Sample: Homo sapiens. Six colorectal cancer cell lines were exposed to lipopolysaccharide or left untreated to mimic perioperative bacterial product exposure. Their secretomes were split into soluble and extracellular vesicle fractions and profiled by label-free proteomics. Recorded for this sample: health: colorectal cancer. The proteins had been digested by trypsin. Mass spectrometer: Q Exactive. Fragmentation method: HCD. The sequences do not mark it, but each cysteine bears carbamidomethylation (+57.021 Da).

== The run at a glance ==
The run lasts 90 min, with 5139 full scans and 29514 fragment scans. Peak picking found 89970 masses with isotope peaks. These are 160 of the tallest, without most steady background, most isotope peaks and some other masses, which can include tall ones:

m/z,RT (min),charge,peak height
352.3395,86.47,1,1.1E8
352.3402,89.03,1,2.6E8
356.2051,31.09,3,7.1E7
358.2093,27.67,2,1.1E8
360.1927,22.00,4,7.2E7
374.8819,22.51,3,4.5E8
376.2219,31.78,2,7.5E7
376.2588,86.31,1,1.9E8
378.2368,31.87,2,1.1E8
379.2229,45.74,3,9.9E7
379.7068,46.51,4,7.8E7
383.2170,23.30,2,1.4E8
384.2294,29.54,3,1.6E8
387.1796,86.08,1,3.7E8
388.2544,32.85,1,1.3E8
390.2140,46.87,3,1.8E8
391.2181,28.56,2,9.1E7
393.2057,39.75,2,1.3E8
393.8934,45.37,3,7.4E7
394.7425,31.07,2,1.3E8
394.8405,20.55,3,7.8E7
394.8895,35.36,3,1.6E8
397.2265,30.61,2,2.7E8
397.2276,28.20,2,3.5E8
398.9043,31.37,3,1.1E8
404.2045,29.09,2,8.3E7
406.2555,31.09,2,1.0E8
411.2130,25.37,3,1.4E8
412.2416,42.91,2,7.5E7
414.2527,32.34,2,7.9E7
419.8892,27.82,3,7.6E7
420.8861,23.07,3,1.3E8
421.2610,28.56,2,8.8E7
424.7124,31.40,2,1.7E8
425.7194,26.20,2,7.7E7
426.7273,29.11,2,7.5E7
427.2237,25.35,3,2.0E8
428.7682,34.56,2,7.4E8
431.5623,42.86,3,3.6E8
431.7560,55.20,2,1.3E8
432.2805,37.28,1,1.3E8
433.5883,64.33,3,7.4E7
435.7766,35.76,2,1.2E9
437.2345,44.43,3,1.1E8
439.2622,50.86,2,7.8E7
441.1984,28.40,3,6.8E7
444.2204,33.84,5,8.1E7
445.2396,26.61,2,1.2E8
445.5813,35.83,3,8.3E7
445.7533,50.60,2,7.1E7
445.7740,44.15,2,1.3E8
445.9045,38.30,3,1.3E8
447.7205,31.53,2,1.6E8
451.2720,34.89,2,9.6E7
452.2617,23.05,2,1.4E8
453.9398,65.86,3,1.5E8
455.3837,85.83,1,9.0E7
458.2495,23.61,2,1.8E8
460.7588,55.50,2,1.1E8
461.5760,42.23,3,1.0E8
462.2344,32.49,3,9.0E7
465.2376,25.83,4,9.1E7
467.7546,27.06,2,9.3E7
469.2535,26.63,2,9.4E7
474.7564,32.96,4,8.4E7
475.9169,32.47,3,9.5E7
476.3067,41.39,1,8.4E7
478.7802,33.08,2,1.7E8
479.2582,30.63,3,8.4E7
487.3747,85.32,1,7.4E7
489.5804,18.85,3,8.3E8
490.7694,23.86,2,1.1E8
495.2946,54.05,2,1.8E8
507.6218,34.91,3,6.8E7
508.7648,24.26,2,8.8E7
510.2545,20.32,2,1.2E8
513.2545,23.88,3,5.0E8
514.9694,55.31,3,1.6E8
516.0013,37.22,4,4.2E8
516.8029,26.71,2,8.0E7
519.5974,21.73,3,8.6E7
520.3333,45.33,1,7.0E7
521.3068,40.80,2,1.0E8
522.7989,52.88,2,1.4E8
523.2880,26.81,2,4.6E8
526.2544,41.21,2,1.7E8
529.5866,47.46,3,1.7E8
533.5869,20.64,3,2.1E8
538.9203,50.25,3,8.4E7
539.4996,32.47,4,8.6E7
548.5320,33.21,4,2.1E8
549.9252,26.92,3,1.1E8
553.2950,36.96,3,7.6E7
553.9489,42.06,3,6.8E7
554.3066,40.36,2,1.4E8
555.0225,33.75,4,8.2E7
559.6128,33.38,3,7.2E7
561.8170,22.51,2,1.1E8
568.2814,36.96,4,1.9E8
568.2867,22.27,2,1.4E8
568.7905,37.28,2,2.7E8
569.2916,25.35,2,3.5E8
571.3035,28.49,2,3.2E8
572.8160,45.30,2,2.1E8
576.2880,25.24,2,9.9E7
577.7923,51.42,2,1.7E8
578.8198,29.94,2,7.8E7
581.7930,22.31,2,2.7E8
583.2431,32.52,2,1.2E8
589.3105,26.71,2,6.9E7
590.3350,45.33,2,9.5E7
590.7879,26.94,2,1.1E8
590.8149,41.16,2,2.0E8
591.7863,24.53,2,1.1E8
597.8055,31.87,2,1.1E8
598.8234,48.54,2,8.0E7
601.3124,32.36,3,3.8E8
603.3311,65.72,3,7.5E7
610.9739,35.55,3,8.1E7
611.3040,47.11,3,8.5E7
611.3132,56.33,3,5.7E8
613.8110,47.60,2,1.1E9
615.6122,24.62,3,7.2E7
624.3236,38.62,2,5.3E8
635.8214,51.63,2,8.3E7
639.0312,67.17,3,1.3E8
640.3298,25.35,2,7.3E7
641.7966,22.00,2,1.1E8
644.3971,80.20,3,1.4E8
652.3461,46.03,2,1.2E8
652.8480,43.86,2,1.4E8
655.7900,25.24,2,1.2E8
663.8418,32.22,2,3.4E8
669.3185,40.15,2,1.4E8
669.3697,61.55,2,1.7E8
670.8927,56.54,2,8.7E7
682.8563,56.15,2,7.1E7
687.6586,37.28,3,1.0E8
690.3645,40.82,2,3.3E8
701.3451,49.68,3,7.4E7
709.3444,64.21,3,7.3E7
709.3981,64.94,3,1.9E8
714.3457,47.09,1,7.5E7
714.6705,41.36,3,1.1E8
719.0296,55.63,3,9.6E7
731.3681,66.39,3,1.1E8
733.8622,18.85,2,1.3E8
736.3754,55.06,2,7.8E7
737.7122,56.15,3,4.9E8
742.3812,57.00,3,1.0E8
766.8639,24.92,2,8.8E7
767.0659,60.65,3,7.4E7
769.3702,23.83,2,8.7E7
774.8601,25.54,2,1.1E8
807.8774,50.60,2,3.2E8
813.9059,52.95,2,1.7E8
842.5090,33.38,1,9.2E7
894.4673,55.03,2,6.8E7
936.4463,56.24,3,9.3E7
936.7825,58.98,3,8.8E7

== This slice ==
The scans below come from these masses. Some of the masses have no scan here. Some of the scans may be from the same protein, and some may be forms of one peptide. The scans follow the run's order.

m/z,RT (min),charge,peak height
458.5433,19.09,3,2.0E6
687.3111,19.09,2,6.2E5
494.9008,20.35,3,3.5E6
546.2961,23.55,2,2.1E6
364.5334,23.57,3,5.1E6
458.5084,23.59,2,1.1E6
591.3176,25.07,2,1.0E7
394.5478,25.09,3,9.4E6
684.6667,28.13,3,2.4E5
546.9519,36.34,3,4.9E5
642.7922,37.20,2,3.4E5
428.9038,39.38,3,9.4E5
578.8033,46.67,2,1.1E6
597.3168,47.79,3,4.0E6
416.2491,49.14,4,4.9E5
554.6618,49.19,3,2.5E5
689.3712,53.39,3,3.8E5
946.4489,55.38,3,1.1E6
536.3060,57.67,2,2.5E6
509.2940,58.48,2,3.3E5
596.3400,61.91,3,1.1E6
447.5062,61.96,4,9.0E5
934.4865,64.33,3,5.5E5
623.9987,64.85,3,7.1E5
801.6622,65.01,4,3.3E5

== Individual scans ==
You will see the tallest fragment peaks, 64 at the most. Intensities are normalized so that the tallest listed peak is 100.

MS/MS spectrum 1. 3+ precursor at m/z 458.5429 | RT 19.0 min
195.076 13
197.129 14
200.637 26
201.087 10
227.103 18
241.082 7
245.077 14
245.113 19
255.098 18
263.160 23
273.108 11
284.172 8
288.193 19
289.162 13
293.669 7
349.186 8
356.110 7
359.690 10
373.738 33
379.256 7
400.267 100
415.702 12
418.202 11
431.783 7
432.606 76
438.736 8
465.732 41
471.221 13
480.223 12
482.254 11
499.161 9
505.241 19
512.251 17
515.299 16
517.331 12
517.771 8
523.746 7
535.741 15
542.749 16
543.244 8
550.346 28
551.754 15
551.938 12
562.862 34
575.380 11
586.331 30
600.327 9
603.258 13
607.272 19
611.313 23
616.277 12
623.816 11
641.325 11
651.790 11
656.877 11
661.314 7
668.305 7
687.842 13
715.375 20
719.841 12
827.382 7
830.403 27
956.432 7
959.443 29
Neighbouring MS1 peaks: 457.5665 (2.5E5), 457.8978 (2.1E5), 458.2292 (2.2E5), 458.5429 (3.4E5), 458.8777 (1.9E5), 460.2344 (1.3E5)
Best candidate: AAEE(+14.02)EDEADPKR 85%; or AAE(+14.02)EEDEADPKR 5%
Localization is not certain.
Protein: Parathymosin (PTMS, P20962)
Ion assignments for the leading candidate: 400.267 = y(3) | 200.637 = y(3)++ | 515.299 = y(4) | 586.331 = y(5) | 293.669 = y(5)++ | 715.375 = y(6) | 830.403 = y(7) | 415.702 = y(7)++ | 959.443 = y(8) | 480.223 = y(8)++ | 551.754 = y(9)++ | 616.277 = y(10)++ | 651.790 = y(11)++ | 349.186 = y(6)-H2O++ | 471.221 = y(8)-H2O++ | 542.749 = y(9)-H2O++ | 543.244 = y(9)-NH3++ | 607.272 = y(10)-H2O++

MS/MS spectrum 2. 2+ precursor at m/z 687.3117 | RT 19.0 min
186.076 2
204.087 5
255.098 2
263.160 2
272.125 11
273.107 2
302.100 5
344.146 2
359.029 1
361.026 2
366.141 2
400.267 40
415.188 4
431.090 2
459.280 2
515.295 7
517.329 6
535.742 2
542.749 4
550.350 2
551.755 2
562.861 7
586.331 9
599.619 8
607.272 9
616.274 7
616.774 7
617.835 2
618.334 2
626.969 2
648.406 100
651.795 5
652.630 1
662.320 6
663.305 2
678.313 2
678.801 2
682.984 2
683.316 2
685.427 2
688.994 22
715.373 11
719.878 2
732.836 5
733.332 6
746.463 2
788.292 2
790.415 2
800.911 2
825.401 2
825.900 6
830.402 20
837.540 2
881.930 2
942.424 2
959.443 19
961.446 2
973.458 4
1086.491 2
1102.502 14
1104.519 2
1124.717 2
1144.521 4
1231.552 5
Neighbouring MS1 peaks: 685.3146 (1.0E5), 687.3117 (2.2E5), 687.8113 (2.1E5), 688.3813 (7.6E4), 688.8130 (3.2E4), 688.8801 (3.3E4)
The same neutral mass as scan 1, at another charge and at about the same time. Shared peaks include that scan's y(4), y(5), y(6), y(7), y(8), y(9)++, y(10)++ and y(11)++.
Best candidate: AAEE(+14.02)EDEADPKR 90%
Protein: Parathymosin (PTMS, P20962)
Ion assignments: 400.267 = y(3) | 515.295 = y(4) | 586.331 = y(5) | 715.373 = y(6) | 830.402 = y(7) | 959.443 = y(8) | 1102.502 = y(9) | 551.755 = y(9)++ | 1231.552 = y(10) | 616.274 = y(10)++ | 651.795 = y(11)++ | 272.125 = b(3) | 415.188 = b(4) | 788.292 = b(7) | 942.424 = y(8)-NH3 | 542.749 = y(9)-H2O++ | 607.272 = y(10)-H2O++ | 678.313 = parent-H2O++ | 678.801 = parent-NH3++ | 255.098 = int. EE(+14.02)-H2O | 273.107 = int. EE(+14.02) | 344.146 = int. AEE(+14.02) | 616.774 = y(10)++ iso1

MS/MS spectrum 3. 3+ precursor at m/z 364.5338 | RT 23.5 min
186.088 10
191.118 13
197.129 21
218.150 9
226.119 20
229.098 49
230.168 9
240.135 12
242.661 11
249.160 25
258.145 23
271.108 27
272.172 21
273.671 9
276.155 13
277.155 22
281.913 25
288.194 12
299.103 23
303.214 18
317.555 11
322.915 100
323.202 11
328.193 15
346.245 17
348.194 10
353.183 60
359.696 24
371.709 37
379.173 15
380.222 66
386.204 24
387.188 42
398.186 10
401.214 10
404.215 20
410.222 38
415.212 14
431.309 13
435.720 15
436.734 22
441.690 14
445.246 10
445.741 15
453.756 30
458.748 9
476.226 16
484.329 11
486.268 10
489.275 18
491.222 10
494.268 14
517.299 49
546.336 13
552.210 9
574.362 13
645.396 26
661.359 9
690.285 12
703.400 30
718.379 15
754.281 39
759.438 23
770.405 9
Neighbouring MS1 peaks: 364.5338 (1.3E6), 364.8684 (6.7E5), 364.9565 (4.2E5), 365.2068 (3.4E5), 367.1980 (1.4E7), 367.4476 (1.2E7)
Best candidate: NAFNKLQEK 99%
Protein: Interleukin-10 (IL10, P22301)
Ion assignments: 276.155 = y(2) | 404.215 = y(3) | 517.299 = y(4) | 645.396 = y(5) | 323.202 = y(5)++ | 759.438 = y(6) | 380.222 = y(6)++ | 453.756 = y(7)++ | 489.275 = y(8)++ | 186.088 = b(2) | 258.145 = y(2)-H2O | 386.204 = y(3)-H2O | 387.188 = y(3)-NH3 | 371.709 = y(6)-NH3++ | 445.246 = y(7)-NH3++

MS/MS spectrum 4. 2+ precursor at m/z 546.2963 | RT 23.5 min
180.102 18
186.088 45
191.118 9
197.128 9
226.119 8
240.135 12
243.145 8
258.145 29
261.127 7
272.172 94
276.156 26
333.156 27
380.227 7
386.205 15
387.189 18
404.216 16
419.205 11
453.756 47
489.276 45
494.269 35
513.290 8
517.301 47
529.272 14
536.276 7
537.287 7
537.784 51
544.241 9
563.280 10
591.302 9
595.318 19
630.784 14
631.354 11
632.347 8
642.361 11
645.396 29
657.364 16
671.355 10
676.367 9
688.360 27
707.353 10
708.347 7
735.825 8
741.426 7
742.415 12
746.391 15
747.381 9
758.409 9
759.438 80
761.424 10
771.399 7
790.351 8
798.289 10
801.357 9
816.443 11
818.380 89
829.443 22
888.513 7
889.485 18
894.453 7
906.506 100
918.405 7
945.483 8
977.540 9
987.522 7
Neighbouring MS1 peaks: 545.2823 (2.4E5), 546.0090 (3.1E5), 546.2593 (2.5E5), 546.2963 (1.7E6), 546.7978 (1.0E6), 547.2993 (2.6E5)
Same neutral mass as scan 3, at another charge and at about the same time. Shared peaks include scan 3's y(2), y(3), y(4), y(5), y(6), y(6)++, y(7)++ and y(8)++.
Best candidate: NAFNKLQEK 99%
Protein: Interleukin-10 (IL10, P22301)
Ion assignments: 276.156 = y(2) | 404.216 = y(3) | 517.301 = y(4) | 645.396 = y(5) | 759.438 = y(6) | 380.227 = y(6)++ | 906.506 = y(7) | 453.756 = y(7)++ | 977.540 = y(8) | 489.276 = y(8)++ | 186.088 = b(2) | 333.156 = b(3) | 816.443 = b(7) | 945.483 = b(8) | 258.145 = y(2)-H2O | 386.205 = y(3)-H2O | 387.189 = y(3)-NH3 | 741.426 = y(6)-H2O | 742.415 = y(6)-NH3 | 889.485 = y(7)-NH3 | 671.355 = b(6)-NH3 | 537.287 = parent-H2O++ | 537.784 = parent-NH3++ | 243.145 = int. NK

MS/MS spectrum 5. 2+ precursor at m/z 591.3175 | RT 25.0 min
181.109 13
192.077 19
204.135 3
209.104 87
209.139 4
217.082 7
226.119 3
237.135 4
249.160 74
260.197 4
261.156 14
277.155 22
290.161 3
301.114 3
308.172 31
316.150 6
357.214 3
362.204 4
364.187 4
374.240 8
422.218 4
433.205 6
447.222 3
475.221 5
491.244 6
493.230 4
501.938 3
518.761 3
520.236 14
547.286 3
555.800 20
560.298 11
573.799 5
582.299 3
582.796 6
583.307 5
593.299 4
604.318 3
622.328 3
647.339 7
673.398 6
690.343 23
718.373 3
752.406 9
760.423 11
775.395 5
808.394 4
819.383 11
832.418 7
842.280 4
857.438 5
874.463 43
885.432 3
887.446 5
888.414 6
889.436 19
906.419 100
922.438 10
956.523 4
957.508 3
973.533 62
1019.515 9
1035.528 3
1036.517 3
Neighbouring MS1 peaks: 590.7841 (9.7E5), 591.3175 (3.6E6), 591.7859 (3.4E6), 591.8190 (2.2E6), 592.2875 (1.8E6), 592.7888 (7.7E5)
Best candidate: AHVNSLGENLK 99%
Protein: Interleukin-10 (IL10, P22301)
Ion assignments: 260.197 = y(2) | 374.240 = y(3) | 560.298 = y(5) | 673.398 = y(6) | 760.423 = y(7) | 874.463 = y(8) | 973.533 = y(9) | 555.800 = y(10)++ | 209.104 = b(2) | 308.172 = b(3) | 422.218 = b(4) | 622.328 = b(6) | 808.394 = b(8) | 922.438 = b(9) | 1035.528 = b(10) | 357.214 = y(3)-NH3 | 857.438 = y(8)-NH3 | 547.286 = y(10)-NH3++ | 290.161 = b(3)-H2O | 491.244 = b(5)-H2O | 604.318 = b(6)-H2O | 181.109 = a(2) | 209.139 = int. HV-CO | 237.135 = int. HV | 301.114 = int. GEN
Likely co-fragmented peptide: YLSEVASGDNK/2 at m/z 591.79, with 261.156 = y(2) | 277.155 = b(2) | 364.187 = b(3) | 433.205 = y(4) | 493.230 = b(4) | 520.236 = y(5) | 690.343 = y(7) | 819.383 = y(8) | 906.419 = y(9)

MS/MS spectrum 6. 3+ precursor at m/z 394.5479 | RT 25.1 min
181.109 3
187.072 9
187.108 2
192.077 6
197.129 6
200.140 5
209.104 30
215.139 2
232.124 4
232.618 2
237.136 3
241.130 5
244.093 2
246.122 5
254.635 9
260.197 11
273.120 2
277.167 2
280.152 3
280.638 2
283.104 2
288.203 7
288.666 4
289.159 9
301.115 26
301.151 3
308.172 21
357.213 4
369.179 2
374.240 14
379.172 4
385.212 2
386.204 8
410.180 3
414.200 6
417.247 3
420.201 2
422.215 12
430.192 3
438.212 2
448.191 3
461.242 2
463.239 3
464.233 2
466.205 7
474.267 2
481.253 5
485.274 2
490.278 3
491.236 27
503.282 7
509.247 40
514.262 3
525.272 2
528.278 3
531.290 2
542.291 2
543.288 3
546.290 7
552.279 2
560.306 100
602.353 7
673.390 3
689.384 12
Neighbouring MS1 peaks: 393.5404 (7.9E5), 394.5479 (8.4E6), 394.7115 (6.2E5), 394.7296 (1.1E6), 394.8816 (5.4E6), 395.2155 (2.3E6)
Same neutral mass as scan 5, at another charge and at about the same time. Recurring here: that scan's b(2), b(3), b(4), y(2), y(3), y(5) and y(6).
Best candidate: AHVNSLGENLK 99%
Protein: Interleukin-10 (IL10, P22301)
Ion assignments: 260.197 = y(2) | 374.240 = y(3) | 503.282 = y(4) | 560.306 = y(5) | 673.390 = y(6) | 209.104 = b(2) | 308.172 = b(3) | 422.215 = b(4) | 509.247 = b(5) | 357.213 = y(3)-NH3 | 485.274 = y(4)-H2O | 542.291 = y(5)-H2O | 491.236 = b(5)-H2O | 246.122 = b(5)-H2O++ | 181.109 = a(2) | 481.253 = a(5) | 187.072 = int. GE | 237.136 = int. HV | 244.093 = int. EN | 283.104 = int. GEN-H2O | 301.115 = int. GEN | 301.151 = int. VNS | 414.200 = int. LGEN | 438.212 = int. HVNS

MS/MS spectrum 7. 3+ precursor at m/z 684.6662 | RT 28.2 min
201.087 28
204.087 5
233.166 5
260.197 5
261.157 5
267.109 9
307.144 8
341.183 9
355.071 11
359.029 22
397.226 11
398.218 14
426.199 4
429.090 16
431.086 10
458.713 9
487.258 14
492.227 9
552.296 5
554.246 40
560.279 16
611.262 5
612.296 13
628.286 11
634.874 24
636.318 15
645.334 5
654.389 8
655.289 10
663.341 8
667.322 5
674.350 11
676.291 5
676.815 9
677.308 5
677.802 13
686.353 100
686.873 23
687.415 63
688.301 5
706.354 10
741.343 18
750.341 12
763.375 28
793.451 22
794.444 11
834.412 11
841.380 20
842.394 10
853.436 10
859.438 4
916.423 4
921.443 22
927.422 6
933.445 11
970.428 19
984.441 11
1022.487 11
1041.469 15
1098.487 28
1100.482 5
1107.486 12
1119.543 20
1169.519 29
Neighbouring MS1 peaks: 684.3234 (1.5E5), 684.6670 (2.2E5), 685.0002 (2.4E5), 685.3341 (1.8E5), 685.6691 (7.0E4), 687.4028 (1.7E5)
Best candidate: M(+15.99)KN(+0.98)IGRDTPTSAGPNSFNK 90%
Protein: PEST proteolytic signal-containing nuclear protein (PCNP, Q8WW12)
Ion assignments: 261.157 = y(2) | 706.354 = y(6) | 763.375 = y(7) | 834.412 = y(8) | 921.443 = y(9) | 1022.487 = y(10) | 1119.543 = y(11) | 560.279 = y(11)++ | 933.445 = b(8) | 916.423 = b(8)-NH3 | 458.713 = b(8)-NH3++

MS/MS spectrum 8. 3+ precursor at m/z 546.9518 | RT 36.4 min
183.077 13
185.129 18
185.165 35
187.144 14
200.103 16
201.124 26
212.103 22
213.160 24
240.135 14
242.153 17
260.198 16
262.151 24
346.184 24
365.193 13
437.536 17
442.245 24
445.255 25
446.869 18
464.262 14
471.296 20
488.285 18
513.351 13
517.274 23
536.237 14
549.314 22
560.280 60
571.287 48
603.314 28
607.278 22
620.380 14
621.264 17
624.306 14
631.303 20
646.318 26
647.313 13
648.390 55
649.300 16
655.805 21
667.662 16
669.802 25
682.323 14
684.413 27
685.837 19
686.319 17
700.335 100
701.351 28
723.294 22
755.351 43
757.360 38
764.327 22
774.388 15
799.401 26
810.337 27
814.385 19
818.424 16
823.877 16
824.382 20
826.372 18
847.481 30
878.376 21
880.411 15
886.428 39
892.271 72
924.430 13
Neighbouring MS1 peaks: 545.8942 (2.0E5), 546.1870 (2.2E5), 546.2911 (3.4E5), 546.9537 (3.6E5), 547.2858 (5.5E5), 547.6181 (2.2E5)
Best candidate: VGHAVLAINGM(+15.99)DVNGR 99%
Protein: Trafficking protein particle complex subunit 4 (TRAPPC4, Q9Y296)
Ion assignments: 346.184 = y(3) | 445.255 = y(4) | 560.280 = y(5) | 764.327 = y(7) | 878.376 = y(8) | 365.193 = b(4) | 464.262 = b(5) | 648.390 = b(7) | 700.335 = y(7)-CH4SO | 814.385 = y(8)-CH4SO

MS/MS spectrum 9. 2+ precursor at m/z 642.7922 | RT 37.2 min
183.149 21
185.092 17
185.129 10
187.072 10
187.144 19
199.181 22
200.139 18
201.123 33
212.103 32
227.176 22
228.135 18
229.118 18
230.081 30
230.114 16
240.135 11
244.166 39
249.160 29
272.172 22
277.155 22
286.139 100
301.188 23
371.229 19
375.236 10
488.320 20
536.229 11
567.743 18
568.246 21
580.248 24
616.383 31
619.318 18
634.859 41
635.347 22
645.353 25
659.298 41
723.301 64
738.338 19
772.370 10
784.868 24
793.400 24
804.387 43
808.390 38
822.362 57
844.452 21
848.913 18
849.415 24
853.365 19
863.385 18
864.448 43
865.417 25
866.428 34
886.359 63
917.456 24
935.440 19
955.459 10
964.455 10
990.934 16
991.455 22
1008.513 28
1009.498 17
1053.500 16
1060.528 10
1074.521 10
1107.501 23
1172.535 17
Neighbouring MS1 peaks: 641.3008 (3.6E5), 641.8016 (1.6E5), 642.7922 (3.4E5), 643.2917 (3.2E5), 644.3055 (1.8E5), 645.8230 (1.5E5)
Best candidate: LGDLYE(+14.02)EEM(+15.99)R 35%
Protein: Vimentin (VIM, P08670), if the peptide is right
Ion assignments: 580.248 = y(4) | 723.301 = y(5) | 886.359 = y(6) | 286.139 = b(3) | 659.298 = y(5)-CH4SO | 822.362 = y(6)-CH4SO | 1107.501 = y(9)-CH4SO

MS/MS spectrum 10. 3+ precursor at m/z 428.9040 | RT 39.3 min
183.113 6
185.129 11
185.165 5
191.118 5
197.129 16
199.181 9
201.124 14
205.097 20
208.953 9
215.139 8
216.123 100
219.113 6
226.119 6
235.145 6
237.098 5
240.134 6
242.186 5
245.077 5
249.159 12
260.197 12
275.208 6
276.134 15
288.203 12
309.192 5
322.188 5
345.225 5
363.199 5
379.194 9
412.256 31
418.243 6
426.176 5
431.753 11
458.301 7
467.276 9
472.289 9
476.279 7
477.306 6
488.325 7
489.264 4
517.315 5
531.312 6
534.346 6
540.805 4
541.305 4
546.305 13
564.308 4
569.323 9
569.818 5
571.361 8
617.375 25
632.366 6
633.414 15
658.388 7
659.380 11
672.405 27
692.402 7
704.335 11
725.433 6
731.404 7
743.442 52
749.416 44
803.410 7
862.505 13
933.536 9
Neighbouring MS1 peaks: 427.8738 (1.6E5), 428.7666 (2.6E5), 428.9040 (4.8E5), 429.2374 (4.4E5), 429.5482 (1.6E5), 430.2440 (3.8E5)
Best candidate: FGFAIGSQTTKK 99%
Protein: PEST proteolytic signal-containing nuclear protein (PCNP, Q8WW12)
Ion assignments: 275.208 = y(2) | 477.306 = y(4) | 692.402 = y(6) | 749.416 = y(7) | 862.505 = y(8) | 431.753 = y(8)++ | 933.536 = y(9) | 467.276 = y(9)++ | 540.805 = y(10)++ | 569.323 = y(11)++ | 205.097 = b(2) | 731.404 = y(7)-H2O | 541.305 = y(10)++ iso1

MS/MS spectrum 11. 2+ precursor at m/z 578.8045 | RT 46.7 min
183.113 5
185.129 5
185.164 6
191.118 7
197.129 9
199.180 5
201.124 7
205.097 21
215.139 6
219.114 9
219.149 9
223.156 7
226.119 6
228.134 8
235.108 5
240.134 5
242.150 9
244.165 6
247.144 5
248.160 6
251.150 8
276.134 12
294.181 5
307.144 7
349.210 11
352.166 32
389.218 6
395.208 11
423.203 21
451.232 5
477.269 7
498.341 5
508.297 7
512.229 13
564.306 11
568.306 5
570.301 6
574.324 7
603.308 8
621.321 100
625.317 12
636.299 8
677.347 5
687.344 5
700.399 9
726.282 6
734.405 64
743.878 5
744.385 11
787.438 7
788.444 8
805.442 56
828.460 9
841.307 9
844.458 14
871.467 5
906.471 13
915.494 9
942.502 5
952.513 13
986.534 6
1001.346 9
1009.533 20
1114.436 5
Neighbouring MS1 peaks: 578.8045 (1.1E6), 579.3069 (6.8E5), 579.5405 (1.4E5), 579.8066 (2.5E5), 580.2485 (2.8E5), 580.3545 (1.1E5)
Against scan 10, the neutral mass is about 128.10 Da lighter. Recurring here: that scan's b(2). Shifted by that mass: that scan's y(4) to 349.210 (y(3) here), y(7) to 621.321 (y(6) here), y(8) to 734.405 (y(7) here), y(9) to 805.442 (y(8) here).
Best candidate: FGFAIGSQTTK 99%
Protein: PEST proteolytic signal-containing nuclear protein (PCNP, Q8WW12)
Ion assignments: 248.160 = y(2) | 349.210 = y(3) | 477.269 = y(4) | 621.321 = y(6) | 734.405 = y(7) | 805.442 = y(8) | 952.513 = y(9) | 1009.533 = y(10) | 205.097 = b(2) | 352.166 = b(3) | 423.203 = b(4) | 603.308 = y(6)-H2O | 787.438 = y(8)-H2O | 395.208 = a(4) | 185.129 = int. AI | 191.118 = int. FA-CO | 219.114 = int. FA | 242.150 = int. AIG | 276.134 = int. GFA | 389.218 = int. GFAI

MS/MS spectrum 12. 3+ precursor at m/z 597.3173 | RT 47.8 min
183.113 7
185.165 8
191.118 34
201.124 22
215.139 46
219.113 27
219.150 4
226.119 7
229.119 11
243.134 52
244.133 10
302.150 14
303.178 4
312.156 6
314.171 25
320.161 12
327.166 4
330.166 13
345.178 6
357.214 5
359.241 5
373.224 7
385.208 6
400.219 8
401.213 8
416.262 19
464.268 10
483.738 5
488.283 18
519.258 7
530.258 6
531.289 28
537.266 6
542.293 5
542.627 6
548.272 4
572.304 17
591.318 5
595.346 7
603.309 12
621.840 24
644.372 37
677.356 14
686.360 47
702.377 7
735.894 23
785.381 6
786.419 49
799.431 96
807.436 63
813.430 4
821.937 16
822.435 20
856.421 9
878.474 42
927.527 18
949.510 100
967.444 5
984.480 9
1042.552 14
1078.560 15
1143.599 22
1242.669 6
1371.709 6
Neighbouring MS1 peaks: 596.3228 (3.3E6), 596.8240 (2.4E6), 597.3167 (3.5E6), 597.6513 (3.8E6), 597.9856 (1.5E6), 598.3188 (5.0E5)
Best candidate: FATVEVTDKPVDEALR 99%
Protein: Heme-binding protein 1 (HEBP1, Q9NRV9)
Ion assignments: 359.241 = y(3) | 488.283 = y(4) | 603.309 = y(5) | 702.377 = y(6) | 799.431 = y(7) | 400.219 = y(7)++ | 927.527 = y(8) | 464.268 = y(8)++ | 1042.552 = y(9) | 1143.599 = y(10) | 572.304 = y(10)++ | 1242.669 = y(11) | 621.840 = y(11)++ | 1371.709 = y(12) | 686.360 = y(12)++ | 735.894 = y(13)++ | 786.419 = y(14)++ | 821.937 = y(15)++ | 219.113 = b(2) | 320.161 = b(3) | 548.272 = b(5) | 677.356 = y(12)-H2O++ | 813.430 = y(15)-NH3++ | 302.150 = b(3)-H2O | 530.258 = b(5)-H2O | 191.118 = a(2) | 591.318 = parent-H2O+++ | 183.113 = int. TV-H2O | 201.124 = int. TV | 229.119 = int. VE | 312.156 = int. PVD | 327.166 = int. TDK-H2O | 330.166 = int. TVE | 345.178 = int. TDK | 822.435 = y(15)++ iso1
Likely co-fragmented peptide: LEAAYLDLQR/2 at m/z 596.32, with 243.134 = b(2) | 303.178 = y(2) | 314.171 = b(3) | 385.208 = b(4) | 416.262 = y(3) | 531.289 = y(4) | 644.372 = y(5) | 807.436 = y(6) | 878.474 = y(7) | 949.510 = y(8) | 1078.560 = y(9)

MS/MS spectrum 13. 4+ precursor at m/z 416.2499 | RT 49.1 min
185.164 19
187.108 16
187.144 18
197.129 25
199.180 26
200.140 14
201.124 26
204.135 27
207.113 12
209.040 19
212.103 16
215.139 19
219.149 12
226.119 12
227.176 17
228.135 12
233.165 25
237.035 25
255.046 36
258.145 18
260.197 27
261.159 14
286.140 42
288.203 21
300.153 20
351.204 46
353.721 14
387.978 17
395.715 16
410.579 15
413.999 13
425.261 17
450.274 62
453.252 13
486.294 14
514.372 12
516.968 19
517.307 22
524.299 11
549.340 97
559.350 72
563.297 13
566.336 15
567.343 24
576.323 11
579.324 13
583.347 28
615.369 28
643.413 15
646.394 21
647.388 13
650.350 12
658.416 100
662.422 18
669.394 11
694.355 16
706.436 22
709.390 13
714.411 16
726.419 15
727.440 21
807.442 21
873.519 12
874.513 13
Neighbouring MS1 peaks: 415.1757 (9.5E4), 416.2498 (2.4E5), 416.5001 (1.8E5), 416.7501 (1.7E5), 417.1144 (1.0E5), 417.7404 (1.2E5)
Best candidate: LPNLTHLNLSGNKLK 90%
Protein: Acidic leucine-rich nuclear phosphoprotein 32 family member B (ANP32B, Q92688)
Ion assignments: 260.197 = y(2) | 559.350 = y(5) | 646.394 = y(6) | 873.519 = y(8) | 669.394 = y(12)++ | 726.419 = y(13)++ | 516.968 = y(14)+++ | 387.978 = y(14)++++

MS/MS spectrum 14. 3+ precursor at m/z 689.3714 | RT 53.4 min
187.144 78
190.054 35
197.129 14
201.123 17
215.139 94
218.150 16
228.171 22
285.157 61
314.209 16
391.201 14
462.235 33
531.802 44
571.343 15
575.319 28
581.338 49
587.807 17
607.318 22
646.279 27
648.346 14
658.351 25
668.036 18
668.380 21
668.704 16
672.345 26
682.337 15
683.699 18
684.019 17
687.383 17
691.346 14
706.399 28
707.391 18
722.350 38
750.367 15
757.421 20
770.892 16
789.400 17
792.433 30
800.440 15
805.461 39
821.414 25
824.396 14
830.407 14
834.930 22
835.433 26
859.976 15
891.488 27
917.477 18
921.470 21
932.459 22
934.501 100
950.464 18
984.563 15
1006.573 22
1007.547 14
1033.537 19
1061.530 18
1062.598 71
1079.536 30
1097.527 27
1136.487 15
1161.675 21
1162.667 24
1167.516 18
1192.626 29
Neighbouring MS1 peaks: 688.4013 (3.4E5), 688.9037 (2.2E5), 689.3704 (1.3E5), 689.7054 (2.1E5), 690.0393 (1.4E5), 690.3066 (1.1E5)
Best candidate: NGIIKTDKVFEVM(+15.99)LATDR 99%
Protein: Protein-L-isoaspartate(D-aspartate) O-methyltransferase (PCMT1, P22061)
Ion assignments: 391.201 = y(3) | 462.235 = y(4) | 575.319 = y(5) | 722.350 = y(6) | 821.414 = y(7) | 950.464 = y(8) | 1097.527 = y(9) | 770.892 = y(13)++ | 834.930 = y(14)++ | 891.488 = y(15)++ | 285.157 = b(3) | 658.351 = y(6)-CH4SO | 757.421 = y(7)-CH4SO | 932.459 = y(8)-H2O | 1033.537 = y(9)-CH4SO | 1079.536 = y(9)-H2O | 668.036 = parent-CH4SO+++ | 683.699 = parent-NH3+++ | 835.433 = y(14)++ iso1
Likely co-fragmented peptide: TLVKEVVQNFAK/2 at m/z 688.40, with 215.139 = b(2) | 218.150 = y(2) | 314.209 = b(3) | 571.343 = b(5) | 607.318 = y(5) | 805.461 = y(7) | 934.501 = y(8) | 1062.598 = y(9)

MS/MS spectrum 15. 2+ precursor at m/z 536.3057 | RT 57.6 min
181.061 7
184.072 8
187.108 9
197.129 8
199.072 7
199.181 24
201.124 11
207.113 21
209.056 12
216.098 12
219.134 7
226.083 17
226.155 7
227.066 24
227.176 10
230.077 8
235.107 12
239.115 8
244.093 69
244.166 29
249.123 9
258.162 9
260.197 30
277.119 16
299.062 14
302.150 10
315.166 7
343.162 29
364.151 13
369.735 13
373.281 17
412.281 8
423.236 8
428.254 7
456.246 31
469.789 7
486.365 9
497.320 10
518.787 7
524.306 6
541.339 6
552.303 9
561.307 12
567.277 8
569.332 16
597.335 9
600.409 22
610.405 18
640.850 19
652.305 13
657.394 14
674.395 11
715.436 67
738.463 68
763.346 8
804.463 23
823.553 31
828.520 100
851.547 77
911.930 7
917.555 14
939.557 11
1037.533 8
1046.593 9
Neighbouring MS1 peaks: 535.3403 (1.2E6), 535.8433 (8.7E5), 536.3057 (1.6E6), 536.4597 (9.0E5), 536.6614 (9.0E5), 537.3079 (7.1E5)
Best candidate: DQLDNLLLK 99%
Protein: Interleukin-10 (IL10, P22301)
Ion assignments: 260.197 = y(2) | 373.281 = y(3) | 486.365 = y(4) | 600.409 = y(5) | 715.436 = y(6) | 828.520 = y(7) | 244.093 = b(2) | 939.557 = y(8)-NH3 | 469.789 = y(8)-H2O++ | 226.083 = b(2)-H2O | 227.066 = b(2)-NH3 | 216.098 = a(2) | 343.162 = int. LDN | 456.246 = int. LDNL

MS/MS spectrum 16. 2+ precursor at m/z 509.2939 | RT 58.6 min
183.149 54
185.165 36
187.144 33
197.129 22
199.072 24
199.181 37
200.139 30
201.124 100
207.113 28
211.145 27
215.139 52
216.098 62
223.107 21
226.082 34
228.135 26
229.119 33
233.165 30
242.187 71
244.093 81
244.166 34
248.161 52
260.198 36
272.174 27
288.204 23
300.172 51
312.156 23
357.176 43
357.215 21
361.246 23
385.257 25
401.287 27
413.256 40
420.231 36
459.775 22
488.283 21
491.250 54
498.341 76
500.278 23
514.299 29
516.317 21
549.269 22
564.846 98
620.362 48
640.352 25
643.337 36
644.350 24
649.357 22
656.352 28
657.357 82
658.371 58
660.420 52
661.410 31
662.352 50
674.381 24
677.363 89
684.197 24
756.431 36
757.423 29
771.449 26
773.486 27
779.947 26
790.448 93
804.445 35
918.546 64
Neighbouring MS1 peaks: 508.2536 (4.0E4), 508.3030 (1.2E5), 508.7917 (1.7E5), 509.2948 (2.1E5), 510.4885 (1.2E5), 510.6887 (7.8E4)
Best candidate: NEIWLLKT with an M+1 precursor 90%
Protein: Heme-binding protein 1 (HEBP1, Q9NRV9)
Ion assignments: 248.161 = y(2) | 361.246 = y(3) | 660.420 = y(5) | 773.486 = y(6) | 244.093 = b(2) | 357.176 = b(3) | 656.352 = b(5) | 226.082 = b(2)-H2O | 216.098 = a(2) | 500.278 = parent-NH3++ | 657.357 = b(5) iso1

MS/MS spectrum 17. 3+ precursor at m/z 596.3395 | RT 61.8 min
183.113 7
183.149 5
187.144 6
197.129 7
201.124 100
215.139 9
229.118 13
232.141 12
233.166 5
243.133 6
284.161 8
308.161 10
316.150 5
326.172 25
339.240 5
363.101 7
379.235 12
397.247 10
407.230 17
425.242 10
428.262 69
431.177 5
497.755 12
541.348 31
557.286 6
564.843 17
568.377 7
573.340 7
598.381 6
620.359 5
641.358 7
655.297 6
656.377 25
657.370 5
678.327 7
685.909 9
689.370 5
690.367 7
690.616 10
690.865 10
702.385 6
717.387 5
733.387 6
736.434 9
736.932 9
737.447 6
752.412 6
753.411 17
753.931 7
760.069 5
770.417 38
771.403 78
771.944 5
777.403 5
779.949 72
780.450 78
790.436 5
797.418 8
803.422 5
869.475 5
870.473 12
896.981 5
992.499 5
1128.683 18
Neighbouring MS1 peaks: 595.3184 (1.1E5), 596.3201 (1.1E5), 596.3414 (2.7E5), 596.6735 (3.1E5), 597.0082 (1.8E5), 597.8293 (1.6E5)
Best candidate: DISTLEPLKKLECLK 90%
Protein: Acidic leucine-rich nuclear phosphoprotein 32 family member B (ANP32B, Q92688)
Ion assignments: 1128.683 = y(9) | 564.843 = y(9)++ | 685.909 = y(11)++ | 736.434 = y(12)++ | 779.949 = y(13)++ | 229.118 = b(2) | 316.150 = b(3) | 620.359 = y(10)-H2O++ | 201.124 = a(2) | 339.240 = int. PLK | 736.932 = y(12)++ iso1 | 780.450 = y(13)++ iso1

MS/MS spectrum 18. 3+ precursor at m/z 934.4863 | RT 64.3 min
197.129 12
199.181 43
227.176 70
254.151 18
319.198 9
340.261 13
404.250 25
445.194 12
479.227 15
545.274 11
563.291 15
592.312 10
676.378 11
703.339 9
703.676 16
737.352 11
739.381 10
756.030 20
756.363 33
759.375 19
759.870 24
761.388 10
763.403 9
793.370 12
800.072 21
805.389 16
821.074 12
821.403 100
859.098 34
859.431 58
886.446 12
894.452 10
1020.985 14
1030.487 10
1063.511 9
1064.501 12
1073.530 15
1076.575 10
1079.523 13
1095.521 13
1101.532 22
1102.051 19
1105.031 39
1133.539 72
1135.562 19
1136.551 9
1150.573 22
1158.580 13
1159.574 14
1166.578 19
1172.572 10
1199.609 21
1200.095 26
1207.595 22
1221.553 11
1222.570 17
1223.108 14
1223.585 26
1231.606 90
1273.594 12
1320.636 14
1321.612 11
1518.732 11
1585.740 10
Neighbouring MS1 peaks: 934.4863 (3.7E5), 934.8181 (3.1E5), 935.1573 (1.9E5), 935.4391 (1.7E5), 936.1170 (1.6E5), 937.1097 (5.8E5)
Best candidate: LILPVGPAGGN(+0.98)QM(+15.99)LEQYDKLQDGSIK 15%; or LILPVGPAGGNQ(+0.98)M(+15.99)LEQYDKLQDGSIK 15%; or LILPVGPAGGNQM(+15.99)LEQYDKLQ(+0.98)DGSIK 15%; or LILPVGPAGGNQM(+15.99)LEQ(+0.98)YDKLQDGSIK 15%
Localization is not certain.
Protein: Protein-L-isoaspartate(D-aspartate) O-methyltransferase (PCMT1, P22061), if the peptide is right
Ion assignments for the leading candidate: 404.250 = y(4) | 1020.985 = y(18)++ | 1105.031 = y(20)++ | 1133.539 = y(21)++ | 1231.606 = y(23)++ | 821.403 = y(23)+++ | 859.098 = y(24)+++ | 227.176 = b(2) | 340.261 = b(3) | 1199.609 = b(22)++ | 199.181 = a(2) | 254.151 = int. PVG | 859.431 = y(24)+++ iso1

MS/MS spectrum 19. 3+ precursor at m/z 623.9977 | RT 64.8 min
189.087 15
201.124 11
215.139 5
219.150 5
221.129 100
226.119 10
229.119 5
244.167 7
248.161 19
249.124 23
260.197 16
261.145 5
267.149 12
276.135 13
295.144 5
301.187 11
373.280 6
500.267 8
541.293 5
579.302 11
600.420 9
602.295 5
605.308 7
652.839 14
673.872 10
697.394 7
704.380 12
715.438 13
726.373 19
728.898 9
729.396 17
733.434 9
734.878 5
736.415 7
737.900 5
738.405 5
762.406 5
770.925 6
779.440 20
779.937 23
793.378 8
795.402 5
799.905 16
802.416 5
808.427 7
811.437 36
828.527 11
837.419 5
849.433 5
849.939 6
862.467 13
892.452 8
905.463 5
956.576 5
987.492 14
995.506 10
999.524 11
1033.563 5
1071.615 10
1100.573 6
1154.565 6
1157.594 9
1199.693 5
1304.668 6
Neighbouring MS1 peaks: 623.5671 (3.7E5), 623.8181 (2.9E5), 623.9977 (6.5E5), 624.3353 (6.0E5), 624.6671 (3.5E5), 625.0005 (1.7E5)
Relative to scan 15, this peptide measures about 798.37 Da heavier. Shared peaks include scan 15's y(2), y(3), y(6) and y(7).
Best candidate: TFFQM(+15.99)KDQLDNLLLK 99%
Protein: Interleukin-10 (IL10, P22301)
Ion assignments: 260.197 = y(2) | 373.280 = y(3) | 715.438 = y(6) | 828.527 = y(7) | 956.576 = y(8) | 1071.615 = y(9) | 1199.693 = y(10) | 673.872 = y(11)++ | 737.900 = y(12)++ | 811.437 = y(13)++ | 541.293 = y(13)+++ | 249.124 = b(2) | 728.898 = y(12)-H2O++ | 729.396 = y(12)-NH3++ | 779.440 = y(13)-CH4SO++ | 802.416 = y(13)-H2O++ | 221.129 = a(2) | 738.405 = y(12)++ iso1 | 779.937 = y(13)-CH4SO++ iso1

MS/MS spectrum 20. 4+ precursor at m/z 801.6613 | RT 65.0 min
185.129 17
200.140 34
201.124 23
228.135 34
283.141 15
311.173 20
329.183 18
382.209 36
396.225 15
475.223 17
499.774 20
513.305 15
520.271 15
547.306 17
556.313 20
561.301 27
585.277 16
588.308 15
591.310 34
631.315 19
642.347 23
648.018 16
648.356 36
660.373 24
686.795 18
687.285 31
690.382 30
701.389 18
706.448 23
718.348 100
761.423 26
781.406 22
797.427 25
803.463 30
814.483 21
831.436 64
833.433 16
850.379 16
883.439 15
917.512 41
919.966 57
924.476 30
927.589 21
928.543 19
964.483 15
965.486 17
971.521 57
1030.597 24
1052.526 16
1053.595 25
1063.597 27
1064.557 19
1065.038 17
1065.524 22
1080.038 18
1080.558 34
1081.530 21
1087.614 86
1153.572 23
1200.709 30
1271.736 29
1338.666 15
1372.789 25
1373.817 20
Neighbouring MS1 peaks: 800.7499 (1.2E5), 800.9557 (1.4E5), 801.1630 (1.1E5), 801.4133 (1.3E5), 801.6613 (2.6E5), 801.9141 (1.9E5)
Best candidate: ESGLKYVAVM(+15.99)PPHIGDQPLTGAYTVTLDGR with an M+2 precursor 55%
Protein: Flavin reductase (NADPH) (BLVRB, P30043), if the peptide is right
Ion assignments: 561.301 = y(5) | 660.373 = y(6) | 761.423 = y(7) | 924.476 = y(8) | 1052.526 = y(10) | 1153.572 = y(11) | 919.966 = b(17)++ | 642.347 = y(6)-H2O | 831.436 = b(8)-NH3

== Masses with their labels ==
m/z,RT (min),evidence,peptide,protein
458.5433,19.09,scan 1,AAEE(+14.02)EDEADPKR (site uncertain),PTMS
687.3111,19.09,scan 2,AAEE(+14.02)EDEADPKR,PTMS
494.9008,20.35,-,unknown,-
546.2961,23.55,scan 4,NAFNKLQEK,IL10
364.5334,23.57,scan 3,NAFNKLQEK,IL10
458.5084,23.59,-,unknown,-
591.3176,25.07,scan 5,AHVNSLGENLK,IL10
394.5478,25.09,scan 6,AHVNSLGENLK,IL10
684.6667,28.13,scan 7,M(+15.99)KN(+0.98)IGRDTPTSAGPNSFNK,PCNP
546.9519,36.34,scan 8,VGHAVLAINGM(+15.99)DVNGR,TRAPPC4
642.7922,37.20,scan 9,LGDLYE(+14.02)EEM(+15.99)R (only a guess),"VIM, if the peptide is right"
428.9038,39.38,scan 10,FGFAIGSQTTKK,PCNP
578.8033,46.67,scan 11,FGFAIGSQTTK,PCNP
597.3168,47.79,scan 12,FATVEVTDKPVDEALR,HEBP1
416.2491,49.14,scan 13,LPNLTHLNLSGNKLK,ANP32B
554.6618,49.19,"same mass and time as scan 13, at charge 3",LPNLTHLNLSGNKLK,ANP32B
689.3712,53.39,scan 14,NGIIKTDKVFEVM(+15.99)LATDR,PCMT1
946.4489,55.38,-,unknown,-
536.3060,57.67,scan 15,DQLDNLLLK,IL10
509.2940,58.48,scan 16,NEIWLLKT with an M+1 precursor,HEBP1
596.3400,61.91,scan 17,DISTLEPLKKLECLK,ANP32B
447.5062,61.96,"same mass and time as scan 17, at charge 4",DISTLEPLKKLECLK,ANP32B
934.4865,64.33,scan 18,LILPVGPAGGN(+0.98)QM(+15.99)LEQYDKLQDGSIK (only a guess),"PCMT1, if the peptide is right"
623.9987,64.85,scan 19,TFFQM(+15.99)KDQLDNLLLK,IL10
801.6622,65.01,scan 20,ESGLKYVAVM(+15.99)PPHIGDQPLTGAYTVTLDGR with an M+2 precursor (uncertain),"BLVRB, if the peptide is right"

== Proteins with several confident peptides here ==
- Scans 3, 4, 5, 6, 15 and 19: 4 peptides of Interleukin-10 (IL10, P22301). These scans cover residues 53-67, 107-117 and 144-152 of its 178 residues.
- Scans 7, 10 and 11: 3 peptides of PEST proteolytic signal-containing nuclear protein (PCNP, Q8WW12). These scans cover residues 71-82 and 132-150 of its 178 residues.
- Scans 12 and 16: 2 peptides of Heme-binding protein 1 (HEBP1, Q9NRV9). These scans cover residues 41-56 and 182-189 of its 189 residues.
- Scans 13 and 17: 2 peptides of Acidic leucine-rich nuclear phosphoprotein 32 family member B (ANP32B, Q92688). These scans cover residues 87-116 of its 251 residues.